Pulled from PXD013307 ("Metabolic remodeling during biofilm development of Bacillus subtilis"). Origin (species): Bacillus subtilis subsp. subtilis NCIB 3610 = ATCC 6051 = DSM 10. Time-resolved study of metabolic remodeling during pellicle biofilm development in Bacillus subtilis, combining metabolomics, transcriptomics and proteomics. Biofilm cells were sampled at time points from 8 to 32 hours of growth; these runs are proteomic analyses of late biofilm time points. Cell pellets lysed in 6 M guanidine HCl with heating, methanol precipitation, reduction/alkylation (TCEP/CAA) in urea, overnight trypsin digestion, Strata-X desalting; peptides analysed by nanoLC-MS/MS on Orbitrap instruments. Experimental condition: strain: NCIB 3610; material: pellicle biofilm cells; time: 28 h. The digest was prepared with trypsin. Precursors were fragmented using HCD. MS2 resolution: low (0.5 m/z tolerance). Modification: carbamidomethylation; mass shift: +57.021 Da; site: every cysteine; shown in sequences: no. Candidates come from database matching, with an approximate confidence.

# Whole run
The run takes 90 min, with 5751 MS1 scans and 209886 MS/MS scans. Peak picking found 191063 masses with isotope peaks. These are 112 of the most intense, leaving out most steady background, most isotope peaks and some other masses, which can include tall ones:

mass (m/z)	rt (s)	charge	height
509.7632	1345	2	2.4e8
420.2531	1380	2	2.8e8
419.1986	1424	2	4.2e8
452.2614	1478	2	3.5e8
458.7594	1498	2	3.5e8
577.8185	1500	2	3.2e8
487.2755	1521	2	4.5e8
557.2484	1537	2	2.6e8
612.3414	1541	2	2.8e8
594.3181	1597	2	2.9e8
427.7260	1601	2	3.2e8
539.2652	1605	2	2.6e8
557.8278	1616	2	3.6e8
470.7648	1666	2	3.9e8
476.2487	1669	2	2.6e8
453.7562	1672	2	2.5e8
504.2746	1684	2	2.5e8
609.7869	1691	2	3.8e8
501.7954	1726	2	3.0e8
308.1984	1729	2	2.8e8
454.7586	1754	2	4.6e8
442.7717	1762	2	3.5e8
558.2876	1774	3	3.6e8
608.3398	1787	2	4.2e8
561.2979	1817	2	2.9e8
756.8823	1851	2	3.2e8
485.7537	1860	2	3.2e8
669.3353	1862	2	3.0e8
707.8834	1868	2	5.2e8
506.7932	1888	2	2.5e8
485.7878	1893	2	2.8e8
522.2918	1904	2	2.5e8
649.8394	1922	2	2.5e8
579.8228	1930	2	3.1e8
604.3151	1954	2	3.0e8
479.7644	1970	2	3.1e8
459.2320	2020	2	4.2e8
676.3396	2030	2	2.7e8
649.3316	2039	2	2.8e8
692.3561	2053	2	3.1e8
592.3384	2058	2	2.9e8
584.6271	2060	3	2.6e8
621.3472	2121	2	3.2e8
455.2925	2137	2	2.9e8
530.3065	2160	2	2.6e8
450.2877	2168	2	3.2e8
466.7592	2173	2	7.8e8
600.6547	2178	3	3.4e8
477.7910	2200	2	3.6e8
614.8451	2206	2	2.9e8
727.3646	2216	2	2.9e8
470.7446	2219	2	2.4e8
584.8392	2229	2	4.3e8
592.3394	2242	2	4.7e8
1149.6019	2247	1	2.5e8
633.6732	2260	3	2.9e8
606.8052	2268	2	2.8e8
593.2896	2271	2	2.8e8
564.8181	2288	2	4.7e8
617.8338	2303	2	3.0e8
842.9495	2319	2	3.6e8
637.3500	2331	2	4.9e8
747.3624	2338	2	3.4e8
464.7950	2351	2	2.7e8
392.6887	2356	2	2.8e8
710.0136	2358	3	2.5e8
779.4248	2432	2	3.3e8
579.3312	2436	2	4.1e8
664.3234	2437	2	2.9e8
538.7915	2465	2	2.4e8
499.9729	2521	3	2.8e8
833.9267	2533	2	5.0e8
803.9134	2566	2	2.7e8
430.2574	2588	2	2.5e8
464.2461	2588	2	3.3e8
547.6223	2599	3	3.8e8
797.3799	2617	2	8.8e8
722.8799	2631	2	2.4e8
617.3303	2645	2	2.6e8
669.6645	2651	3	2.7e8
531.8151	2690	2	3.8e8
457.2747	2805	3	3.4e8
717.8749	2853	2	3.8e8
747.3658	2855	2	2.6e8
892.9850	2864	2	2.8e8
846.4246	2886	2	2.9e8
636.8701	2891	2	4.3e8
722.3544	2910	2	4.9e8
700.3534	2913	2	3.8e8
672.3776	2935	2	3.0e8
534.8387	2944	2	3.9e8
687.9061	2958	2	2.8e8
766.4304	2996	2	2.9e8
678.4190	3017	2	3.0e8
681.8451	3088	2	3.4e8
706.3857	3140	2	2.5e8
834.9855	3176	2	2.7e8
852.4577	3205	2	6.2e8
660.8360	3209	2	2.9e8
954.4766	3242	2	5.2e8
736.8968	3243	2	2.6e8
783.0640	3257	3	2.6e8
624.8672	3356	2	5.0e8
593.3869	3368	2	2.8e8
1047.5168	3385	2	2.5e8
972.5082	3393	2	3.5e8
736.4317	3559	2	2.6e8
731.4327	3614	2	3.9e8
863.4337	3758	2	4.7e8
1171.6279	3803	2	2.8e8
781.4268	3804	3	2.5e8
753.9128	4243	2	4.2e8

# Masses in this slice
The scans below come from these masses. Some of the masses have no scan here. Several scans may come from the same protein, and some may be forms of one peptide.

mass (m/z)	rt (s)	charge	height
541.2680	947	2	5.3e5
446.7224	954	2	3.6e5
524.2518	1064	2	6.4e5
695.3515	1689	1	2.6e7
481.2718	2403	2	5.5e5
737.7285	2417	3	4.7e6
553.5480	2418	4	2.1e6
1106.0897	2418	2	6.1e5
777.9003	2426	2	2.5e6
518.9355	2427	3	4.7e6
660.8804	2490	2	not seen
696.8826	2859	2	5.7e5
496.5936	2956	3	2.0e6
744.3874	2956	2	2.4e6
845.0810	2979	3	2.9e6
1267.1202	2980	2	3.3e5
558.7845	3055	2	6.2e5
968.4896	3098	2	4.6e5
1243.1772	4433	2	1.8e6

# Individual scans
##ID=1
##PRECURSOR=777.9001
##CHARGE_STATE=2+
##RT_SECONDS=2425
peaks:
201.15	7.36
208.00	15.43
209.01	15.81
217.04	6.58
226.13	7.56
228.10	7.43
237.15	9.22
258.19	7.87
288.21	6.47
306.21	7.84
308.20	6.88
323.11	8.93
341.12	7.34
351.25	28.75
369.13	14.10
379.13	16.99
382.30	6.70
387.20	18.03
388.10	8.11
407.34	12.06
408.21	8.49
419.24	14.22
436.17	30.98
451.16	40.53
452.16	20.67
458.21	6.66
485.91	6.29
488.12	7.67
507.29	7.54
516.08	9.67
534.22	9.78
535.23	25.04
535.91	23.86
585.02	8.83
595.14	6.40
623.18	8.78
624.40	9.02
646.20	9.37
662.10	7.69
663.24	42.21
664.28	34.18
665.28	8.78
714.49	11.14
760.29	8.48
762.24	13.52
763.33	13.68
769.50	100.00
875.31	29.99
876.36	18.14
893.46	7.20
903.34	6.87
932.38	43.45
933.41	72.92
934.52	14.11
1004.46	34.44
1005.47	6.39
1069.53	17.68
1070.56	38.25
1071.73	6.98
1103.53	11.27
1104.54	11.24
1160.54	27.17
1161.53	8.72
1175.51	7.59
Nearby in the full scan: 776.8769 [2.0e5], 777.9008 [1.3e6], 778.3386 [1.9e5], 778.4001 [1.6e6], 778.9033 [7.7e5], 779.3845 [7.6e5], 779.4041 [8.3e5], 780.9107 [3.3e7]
Fragment ions:
  201.15 b2
  288.21 y2
  369.13 b4-H2O
  387.20 b4
  451.16 y3
  535.23 y9++
  585.02 y10++
  595.14 a6
  623.18 b6
  646.20 y5-NH3
  662.10 b7-H2O
  663.24 y5
  762.24 y6
  875.31 y7
  876.36 y7 M+1
  932.38 y8
  1069.53 y9
Top hit: EAADVHGLVPDYLR [99%]
From: tRNA threonylcarbamoyladenosine biosynthesis protein TsaB (tsaB, O05516)

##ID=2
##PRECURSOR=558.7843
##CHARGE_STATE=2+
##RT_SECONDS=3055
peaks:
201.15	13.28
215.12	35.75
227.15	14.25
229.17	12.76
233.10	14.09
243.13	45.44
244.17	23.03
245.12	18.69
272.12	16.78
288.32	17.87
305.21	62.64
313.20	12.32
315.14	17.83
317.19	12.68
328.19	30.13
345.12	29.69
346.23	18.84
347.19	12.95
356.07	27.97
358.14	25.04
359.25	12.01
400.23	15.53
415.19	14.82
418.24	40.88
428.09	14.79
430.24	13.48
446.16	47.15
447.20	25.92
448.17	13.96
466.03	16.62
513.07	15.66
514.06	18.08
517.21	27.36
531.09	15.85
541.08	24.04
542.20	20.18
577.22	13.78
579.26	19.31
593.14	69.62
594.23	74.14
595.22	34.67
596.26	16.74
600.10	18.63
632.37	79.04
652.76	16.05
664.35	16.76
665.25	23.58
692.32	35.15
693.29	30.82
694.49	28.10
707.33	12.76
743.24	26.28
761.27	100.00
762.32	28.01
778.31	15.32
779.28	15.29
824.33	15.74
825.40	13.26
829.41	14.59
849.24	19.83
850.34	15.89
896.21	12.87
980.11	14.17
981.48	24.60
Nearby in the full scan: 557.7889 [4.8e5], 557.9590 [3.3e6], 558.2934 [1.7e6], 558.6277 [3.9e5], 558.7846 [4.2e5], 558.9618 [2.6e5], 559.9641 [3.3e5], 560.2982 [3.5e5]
Fragment ions:
  215.12 a2
  243.13 b2
  305.21 y3
  328.19 a3
  356.07 b3
  400.23 y4-H2O
  418.24 y4
  517.21 y5
  600.10 b5
  632.37 y6
  761.27 y7
  762.32 y7 M+1
Top hit: [-17.0265]-QMIEDVLGTK [99%]
From: tRNA threonylcarbamoyladenosine biosynthesis protein TsaB (tsaB, O05516)

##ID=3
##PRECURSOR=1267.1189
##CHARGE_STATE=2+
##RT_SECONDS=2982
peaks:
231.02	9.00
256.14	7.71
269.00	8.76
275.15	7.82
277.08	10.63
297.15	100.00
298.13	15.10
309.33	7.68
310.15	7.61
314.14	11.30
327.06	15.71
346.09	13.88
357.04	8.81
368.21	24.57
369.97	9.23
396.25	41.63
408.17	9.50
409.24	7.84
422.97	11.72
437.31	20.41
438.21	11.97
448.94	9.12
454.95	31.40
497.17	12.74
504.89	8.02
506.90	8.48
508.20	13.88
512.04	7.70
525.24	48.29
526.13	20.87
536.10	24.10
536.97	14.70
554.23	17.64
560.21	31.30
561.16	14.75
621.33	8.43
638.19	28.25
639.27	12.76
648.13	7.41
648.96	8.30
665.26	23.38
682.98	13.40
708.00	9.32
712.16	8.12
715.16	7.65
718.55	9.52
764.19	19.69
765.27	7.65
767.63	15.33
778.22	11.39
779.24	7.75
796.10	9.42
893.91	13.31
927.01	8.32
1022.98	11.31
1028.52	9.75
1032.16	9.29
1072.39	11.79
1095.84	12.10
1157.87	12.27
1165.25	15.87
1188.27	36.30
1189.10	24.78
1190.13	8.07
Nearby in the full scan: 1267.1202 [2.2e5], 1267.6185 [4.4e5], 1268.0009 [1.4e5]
Fragment ions:
  256.14 b3
  327.06 b4
  422.97 y3
  454.95 b5
  536.10 b6-H2O
  554.23 b6
  560.21 y4
  561.16 y4 M+1
  665.26 b7-H2O
  764.19 y6
  765.27 y6 M+1
  778.22 b8-H2O
  1072.39 b10
  1188.27 y20++
Top hit: SAPAQVEIEFNEPVEEGFHYIK [99%]
From: Copper transport protein CutJ (cutJ, C0SP95)

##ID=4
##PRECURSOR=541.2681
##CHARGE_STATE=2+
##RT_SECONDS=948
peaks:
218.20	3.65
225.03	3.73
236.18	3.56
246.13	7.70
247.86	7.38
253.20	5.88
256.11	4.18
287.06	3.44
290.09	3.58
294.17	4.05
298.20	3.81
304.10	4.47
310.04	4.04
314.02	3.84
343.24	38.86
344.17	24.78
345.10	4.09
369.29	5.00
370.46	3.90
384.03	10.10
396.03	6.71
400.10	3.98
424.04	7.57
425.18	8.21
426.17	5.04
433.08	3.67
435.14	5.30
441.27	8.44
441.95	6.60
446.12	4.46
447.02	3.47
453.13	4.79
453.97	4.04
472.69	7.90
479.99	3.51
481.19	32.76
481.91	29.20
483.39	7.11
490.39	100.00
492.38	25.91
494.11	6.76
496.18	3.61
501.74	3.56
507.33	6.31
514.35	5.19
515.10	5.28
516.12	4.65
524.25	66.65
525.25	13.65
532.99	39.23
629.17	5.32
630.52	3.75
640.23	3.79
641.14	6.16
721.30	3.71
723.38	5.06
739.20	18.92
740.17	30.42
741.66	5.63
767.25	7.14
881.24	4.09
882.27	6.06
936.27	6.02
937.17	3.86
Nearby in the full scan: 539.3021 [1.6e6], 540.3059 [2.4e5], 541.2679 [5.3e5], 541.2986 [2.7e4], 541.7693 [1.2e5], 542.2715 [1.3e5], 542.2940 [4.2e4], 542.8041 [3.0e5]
Fragment ions:
  246.13 y2
  298.20 b3-H2O
  343.24 y3
  384.03 y7++
  425.18 a4
  435.14 b4-H2O
  441.27 y8++ or y4-NH3
  453.13 b4
  721.30 b7-H2O
  739.20 b7
Top hit: VTDHNGDPVK [98%]
From: Copper transport protein CutJ (cutJ, C0SP95)

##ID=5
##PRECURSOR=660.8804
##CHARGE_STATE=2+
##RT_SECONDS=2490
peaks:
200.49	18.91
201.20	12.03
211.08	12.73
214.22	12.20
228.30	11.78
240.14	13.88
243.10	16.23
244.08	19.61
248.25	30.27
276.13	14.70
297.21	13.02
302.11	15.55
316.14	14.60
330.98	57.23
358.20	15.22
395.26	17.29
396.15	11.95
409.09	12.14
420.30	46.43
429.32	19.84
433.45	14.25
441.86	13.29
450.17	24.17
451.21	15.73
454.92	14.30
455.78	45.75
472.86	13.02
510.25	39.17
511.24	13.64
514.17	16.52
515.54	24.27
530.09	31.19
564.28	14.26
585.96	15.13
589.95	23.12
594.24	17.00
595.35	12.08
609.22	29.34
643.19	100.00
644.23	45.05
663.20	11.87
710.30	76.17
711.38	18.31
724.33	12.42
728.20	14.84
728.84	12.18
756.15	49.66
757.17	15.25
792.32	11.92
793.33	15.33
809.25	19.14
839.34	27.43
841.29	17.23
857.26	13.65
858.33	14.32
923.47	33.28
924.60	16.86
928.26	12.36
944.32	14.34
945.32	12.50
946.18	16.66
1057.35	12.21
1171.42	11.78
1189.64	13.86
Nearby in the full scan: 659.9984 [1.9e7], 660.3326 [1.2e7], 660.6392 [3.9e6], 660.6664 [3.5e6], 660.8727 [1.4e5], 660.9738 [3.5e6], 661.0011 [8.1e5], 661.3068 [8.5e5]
Fragment ions:
  211.08 b2-NH3
  228.30 b2
  409.09 y3
  510.25 y4
  511.24 y4 M+1
  724.33 y6
  1189.64 y10-NH3
Top hit: NIQQITLTVYK [90%]
From: Copper transport protein CutJ (cutJ, C0SP95)

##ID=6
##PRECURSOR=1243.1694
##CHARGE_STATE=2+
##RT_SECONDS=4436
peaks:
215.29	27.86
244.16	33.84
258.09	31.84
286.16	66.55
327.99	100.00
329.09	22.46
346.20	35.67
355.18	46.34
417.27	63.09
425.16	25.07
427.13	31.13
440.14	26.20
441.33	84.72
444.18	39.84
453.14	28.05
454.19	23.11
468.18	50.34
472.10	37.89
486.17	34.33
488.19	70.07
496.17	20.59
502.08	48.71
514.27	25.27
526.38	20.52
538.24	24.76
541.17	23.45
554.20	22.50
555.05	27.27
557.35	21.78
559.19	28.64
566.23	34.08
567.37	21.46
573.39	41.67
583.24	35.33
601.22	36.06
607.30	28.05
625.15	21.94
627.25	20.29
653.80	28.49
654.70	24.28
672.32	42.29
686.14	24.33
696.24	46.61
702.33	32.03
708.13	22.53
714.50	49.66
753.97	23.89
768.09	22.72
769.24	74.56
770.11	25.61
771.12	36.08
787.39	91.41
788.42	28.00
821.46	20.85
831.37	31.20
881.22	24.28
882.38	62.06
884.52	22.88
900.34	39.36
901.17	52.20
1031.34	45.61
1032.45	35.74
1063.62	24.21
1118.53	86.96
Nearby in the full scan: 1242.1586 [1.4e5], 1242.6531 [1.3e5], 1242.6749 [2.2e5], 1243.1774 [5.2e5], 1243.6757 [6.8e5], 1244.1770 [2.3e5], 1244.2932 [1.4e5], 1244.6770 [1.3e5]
Fragment ions:
  215.29 b2
  258.09 a3
  286.16 b3
  346.20 y3
  417.27 y4
  472.10 b4
  488.19 y5
  541.17 b5-H2O
  559.19 b5
  583.24 y6-H2O
  601.22 y6
  672.32 b6
  702.33 y7
  769.24 b7-H2O
  770.11 b7-H2O M+1
  787.39 b7
  788.42 b7 M+1
  831.37 y8
  882.38 b8-H2O
  900.34 b8
  1031.34 y10
  1032.45 y10 M+1
  1118.53 y11
Top hit: TLAWSLDIPISAVSSLETLAANGR [99%]
From: tRNA threonylcarbamoyladenosine biosynthesis protein TsaB (tsaB, O05516)

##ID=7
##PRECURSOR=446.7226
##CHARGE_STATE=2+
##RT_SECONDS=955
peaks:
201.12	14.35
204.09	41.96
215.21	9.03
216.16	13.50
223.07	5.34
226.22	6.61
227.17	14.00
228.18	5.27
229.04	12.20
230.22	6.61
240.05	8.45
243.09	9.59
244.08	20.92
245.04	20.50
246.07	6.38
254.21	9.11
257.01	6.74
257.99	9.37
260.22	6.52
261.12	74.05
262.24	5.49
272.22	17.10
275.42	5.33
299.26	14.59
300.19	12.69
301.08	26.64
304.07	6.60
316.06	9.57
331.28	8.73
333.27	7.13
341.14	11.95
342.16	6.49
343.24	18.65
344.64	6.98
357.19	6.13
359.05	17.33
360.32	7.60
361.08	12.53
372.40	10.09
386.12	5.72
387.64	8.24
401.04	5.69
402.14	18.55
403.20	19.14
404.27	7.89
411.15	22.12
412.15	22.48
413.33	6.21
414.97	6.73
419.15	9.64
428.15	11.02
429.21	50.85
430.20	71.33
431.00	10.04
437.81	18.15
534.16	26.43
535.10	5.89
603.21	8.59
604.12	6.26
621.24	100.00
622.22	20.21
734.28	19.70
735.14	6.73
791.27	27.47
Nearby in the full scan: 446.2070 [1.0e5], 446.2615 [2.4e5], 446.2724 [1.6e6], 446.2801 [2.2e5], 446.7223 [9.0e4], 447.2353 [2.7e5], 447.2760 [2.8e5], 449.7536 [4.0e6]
Fragment ions:
  243.09 y2-H2O
  244.08 a3 or y2-NH3
  261.12 y2
  272.22 b3
  341.14 b4-H2O
  359.05 b4
  437.81 parent-H2O++
  534.16 y5
  535.10 y5 M+1
  603.21 y6-H2O
  621.24 y6
  622.22 y6 M+1
  734.28 y7
  735.14 y7 M+1
  791.27 y8
Top hit: TGLSGSENK [99%]
From: Copper transport protein CutJ (cutJ, C0SP95)

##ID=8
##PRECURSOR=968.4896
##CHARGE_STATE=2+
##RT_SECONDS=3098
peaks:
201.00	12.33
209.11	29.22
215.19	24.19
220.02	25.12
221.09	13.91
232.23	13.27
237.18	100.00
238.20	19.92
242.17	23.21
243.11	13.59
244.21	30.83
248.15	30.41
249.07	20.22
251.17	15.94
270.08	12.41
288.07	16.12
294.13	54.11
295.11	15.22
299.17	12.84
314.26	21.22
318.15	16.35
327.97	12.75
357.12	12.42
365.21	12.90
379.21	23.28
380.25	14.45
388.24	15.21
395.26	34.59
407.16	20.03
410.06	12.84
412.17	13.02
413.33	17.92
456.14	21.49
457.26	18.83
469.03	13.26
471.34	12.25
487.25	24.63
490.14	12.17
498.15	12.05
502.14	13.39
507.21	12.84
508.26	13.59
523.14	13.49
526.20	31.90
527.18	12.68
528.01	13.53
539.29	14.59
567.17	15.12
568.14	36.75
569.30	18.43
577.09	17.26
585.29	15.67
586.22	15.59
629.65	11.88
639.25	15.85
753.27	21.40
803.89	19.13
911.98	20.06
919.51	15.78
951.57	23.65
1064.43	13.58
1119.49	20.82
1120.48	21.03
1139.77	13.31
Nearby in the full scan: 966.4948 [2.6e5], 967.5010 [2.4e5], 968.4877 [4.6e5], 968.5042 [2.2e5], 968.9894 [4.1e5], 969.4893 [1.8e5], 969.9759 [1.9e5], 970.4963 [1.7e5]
Fragment ions:
  209.11 a2
  237.18 b2
  248.15 y2
  294.13 b3
  379.21 a4
  395.26 y3
  407.16 b4
  490.14 b5-H2O
  508.26 b5
  526.20 y4
  527.18 y4 M+1
  639.25 y5
  753.27 y6
Top hit: VHGLTGDFNEINIMFTK [99%]
From: Copper transport protein CutJ (cutJ, C0SP95)

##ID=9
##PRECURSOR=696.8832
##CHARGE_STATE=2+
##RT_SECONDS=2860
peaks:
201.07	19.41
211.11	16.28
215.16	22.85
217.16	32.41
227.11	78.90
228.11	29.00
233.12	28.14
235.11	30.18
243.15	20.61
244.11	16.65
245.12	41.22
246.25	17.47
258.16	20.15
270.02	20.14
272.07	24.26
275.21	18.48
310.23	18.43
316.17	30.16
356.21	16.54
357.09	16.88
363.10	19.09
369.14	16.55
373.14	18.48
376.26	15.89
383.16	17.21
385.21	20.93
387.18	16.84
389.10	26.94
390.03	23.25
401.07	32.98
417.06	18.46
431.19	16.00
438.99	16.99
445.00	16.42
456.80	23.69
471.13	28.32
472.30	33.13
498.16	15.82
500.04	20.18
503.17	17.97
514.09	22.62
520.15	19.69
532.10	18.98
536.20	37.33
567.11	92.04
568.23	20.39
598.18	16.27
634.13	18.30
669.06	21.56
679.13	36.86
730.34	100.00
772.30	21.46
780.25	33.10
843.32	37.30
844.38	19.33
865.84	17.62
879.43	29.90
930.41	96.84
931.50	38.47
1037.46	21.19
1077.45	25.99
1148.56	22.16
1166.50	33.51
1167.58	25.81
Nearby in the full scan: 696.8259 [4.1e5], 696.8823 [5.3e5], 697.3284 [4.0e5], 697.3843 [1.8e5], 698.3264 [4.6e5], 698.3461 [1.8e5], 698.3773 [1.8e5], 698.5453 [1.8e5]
Fragment ions:
  227.11 b2
  275.21 y2
  356.21 b3
  389.10 y3
  514.09 b5
  536.20 y4
  780.25 y6
  879.43 y7
  1037.46 y9
  1166.50 y10
  1167.58 y10 M+1
Top hit: IIESAVMLFNQK [99%]
From: Probable HTH-type transcriptional regulator YttP (yttP, O34970)

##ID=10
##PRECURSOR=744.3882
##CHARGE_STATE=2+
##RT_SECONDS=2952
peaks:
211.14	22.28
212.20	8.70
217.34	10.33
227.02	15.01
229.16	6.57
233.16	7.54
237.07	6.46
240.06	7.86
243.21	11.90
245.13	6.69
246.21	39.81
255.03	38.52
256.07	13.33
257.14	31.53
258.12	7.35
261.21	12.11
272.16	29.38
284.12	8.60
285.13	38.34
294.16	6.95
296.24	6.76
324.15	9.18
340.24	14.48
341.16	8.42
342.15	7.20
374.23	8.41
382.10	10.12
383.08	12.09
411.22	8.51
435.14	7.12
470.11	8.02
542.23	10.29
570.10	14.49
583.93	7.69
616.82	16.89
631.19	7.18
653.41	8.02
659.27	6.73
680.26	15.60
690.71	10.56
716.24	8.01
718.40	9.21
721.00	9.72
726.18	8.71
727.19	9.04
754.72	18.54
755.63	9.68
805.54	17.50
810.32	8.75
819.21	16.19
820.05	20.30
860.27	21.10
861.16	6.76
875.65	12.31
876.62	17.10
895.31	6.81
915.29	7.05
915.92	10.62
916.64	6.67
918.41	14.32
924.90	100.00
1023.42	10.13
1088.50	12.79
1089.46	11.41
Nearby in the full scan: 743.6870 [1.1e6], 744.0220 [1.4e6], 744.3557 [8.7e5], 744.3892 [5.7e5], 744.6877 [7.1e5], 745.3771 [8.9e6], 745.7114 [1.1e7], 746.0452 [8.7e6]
Fragment ions:
  229.16 y2-NH3
  246.21 y2
  257.14 a2
  285.13 b2
  382.10 b3-H2O
  542.23 a5
  570.10 b5
  718.40 y6
  805.54 y7
  918.41 y8
  1088.50 y10
Top hit: HFDGLISPIFDAR [99%]
From: tRNA threonylcarbamoyladenosine biosynthesis protein TsaB (tsaB, O05516)

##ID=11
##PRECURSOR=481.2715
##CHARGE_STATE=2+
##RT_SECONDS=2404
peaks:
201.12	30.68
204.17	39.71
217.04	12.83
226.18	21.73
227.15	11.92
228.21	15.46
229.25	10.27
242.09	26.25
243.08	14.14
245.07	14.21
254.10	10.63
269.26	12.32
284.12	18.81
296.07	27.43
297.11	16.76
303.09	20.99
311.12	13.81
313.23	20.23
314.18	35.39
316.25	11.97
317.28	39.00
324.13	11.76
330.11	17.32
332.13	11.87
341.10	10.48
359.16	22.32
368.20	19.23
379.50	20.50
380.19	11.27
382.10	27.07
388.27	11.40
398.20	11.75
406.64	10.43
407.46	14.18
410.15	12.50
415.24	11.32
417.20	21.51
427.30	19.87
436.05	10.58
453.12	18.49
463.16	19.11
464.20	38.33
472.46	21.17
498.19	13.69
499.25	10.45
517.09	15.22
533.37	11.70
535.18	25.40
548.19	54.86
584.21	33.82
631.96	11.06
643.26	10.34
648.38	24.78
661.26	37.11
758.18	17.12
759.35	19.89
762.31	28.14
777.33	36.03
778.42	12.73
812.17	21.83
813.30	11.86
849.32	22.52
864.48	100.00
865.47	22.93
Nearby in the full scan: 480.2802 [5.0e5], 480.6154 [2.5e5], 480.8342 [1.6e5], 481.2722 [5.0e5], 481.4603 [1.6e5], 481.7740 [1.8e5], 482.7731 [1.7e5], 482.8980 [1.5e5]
Fragment ions:
  204.17 y2
  296.07 b3-H2O
  314.18 b3
  317.28 y3
  427.30 b4
  464.20 y4
  472.46 parent-H2O++
  498.19 b5
  535.18 y5
  648.38 y6
  777.33 y7
  778.42 y7 M+1
  864.48 y8
  865.47 y8 M+1
Top hit: PSELAFLGK [99%]
From: tRNA threonylcarbamoyladenosine biosynthesis protein TsaB (tsaB, O05516)

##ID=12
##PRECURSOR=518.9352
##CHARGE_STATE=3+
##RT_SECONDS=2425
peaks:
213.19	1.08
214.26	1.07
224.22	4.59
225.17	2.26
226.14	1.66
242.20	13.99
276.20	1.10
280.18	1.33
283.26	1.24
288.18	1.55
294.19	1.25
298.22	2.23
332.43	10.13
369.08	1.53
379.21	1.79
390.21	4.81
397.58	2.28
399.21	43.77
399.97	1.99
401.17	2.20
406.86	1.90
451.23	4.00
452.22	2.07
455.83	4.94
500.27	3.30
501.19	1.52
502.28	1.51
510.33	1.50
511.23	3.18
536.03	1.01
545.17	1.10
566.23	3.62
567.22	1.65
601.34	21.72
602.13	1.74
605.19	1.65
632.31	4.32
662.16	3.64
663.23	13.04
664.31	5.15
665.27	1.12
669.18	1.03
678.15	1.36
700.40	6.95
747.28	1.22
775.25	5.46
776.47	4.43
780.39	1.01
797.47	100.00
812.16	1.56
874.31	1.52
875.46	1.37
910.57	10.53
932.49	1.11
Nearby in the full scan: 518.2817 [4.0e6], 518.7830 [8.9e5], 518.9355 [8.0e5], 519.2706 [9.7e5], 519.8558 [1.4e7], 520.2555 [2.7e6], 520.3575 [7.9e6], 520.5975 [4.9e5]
Fragment ions:
  332.43 y5++
  451.23 y3
  566.23 y4
  567.22 y4 M+1
  662.16 b7-H2O
  663.23 y5
  664.31 y5 M+1
  775.25 b8-H2O
Top hit: EAADVHGLVPDYLR [90%]
From: tRNA threonylcarbamoyladenosine biosynthesis protein TsaB (tsaB, O05516)

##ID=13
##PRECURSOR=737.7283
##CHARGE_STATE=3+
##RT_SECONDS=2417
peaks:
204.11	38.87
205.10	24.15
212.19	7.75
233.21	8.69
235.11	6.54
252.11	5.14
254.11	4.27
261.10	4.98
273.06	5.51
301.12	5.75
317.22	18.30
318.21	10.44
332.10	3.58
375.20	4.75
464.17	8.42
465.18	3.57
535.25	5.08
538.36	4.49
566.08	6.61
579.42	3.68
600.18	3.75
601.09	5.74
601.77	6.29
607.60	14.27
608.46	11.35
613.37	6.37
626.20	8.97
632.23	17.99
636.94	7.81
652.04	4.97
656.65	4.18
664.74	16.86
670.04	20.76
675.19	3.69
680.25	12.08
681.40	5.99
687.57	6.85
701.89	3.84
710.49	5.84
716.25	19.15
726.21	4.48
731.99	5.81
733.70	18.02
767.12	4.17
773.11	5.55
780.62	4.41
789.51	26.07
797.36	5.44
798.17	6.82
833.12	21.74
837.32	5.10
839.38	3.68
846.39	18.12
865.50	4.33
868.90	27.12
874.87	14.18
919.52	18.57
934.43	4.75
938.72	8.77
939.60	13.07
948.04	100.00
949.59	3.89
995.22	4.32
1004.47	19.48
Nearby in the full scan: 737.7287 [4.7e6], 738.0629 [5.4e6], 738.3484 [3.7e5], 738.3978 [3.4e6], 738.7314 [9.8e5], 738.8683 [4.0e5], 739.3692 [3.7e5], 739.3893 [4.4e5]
Relative to scan 11, the neutral mass is about 1249.63 Da heavier. Recurring here: scan 11's y2, y3, y4 and y5.
Fragment ions:
  204.11 y2
  317.22 y3
  375.20 b4
  464.17 y4
  465.18 y4 M+1
  535.25 y5
  626.20 b12++ or y18-H2O+++
  632.23 y18+++ or b18+++
  670.04 y19+++ or b19+++
  733.70 y13++
  797.36 y14++
  833.12 y15++
  846.39 y8-H2O
  868.90 y16++
  874.87 b17++
  1004.47 b19++ or y19++
Top hit: GFIGTAAQHNPRPSELAFLGK [99%]
From: tRNA threonylcarbamoyladenosine biosynthesis protein TsaB (tsaB, O05516)

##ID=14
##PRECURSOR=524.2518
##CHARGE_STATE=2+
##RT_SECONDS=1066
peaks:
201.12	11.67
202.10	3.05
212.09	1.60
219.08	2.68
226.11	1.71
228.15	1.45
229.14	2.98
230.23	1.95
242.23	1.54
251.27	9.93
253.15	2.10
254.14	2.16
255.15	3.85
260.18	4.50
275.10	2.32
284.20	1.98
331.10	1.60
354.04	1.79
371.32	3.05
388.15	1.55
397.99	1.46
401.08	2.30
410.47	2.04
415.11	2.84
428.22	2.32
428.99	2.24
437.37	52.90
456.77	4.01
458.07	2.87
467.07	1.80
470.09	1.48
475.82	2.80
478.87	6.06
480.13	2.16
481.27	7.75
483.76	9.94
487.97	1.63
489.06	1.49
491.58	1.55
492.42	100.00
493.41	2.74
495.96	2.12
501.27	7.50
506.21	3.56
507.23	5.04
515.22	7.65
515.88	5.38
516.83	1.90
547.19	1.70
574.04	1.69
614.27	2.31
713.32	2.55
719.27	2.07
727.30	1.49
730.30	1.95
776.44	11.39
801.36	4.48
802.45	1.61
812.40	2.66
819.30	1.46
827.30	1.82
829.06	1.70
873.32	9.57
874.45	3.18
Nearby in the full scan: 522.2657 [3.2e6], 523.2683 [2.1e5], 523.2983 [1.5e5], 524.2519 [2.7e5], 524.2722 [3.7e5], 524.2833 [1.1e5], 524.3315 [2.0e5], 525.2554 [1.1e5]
Fragment ions:
  254.14 b3-H2O
  260.18 y2
  437.37 y8++
  719.27 y6
  776.44 y7
  873.32 y8
  874.45 y8 M+1
Top hit: SSPGENSELK [99%]
From: Copper transport protein CutJ (cutJ, C0SP95)

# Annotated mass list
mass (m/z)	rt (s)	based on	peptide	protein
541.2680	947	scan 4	VTDHNGDPVK	cutJ
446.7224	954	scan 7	TGLSGSENK	cutJ
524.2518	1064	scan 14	SSPGENSELK	cutJ
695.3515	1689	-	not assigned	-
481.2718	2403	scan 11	PSELAFLGK	tsaB
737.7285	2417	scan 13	GFIGTAAQHNPRPSELAFLGK	tsaB
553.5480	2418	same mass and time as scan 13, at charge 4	GFIGTAAQHNPRPSELAFLGK	tsaB
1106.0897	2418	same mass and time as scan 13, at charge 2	GFIGTAAQHNPRPSELAFLGK	tsaB
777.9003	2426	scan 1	EAADVHGLVPDYLR	tsaB
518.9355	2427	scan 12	EAADVHGLVPDYLR	tsaB
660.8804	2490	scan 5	NIQQITLTVYK	cutJ
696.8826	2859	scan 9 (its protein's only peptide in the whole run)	IIESAVMLFNQK	yttP (rests on one peptide)
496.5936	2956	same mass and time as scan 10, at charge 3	HFDGLISPIFDAR	tsaB
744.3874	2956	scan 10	HFDGLISPIFDAR	tsaB
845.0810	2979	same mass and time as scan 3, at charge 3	SAPAQVEIEFNEPVEEGFHYIK	cutJ
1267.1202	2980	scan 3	SAPAQVEIEFNEPVEEGFHYIK	cutJ
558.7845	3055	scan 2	[-17.0265]-QMIEDVLGTK	tsaB
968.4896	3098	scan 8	VHGLTGDFNEINIMFTK	cutJ
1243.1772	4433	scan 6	TLAWSLDIPISAVSSLETLAANGR	tsaB

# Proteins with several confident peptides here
- Scans 1, 2, 6, 10, 11, 12 and 13: 6 peptides of tRNA threonylcarbamoyladenosine biosynthesis protein TsaB (tsaB, O05516). These scans cover residues 81-117, 170-200 and 203-216 of its 229 residues.
- Scans 3, 4, 5, 7, 8 and 14: 6 peptides of Copper transport protein CutJ (cutJ, C0SP95). These scans cover residues 30-61, 464-493 and 523-539 of its 541 residues.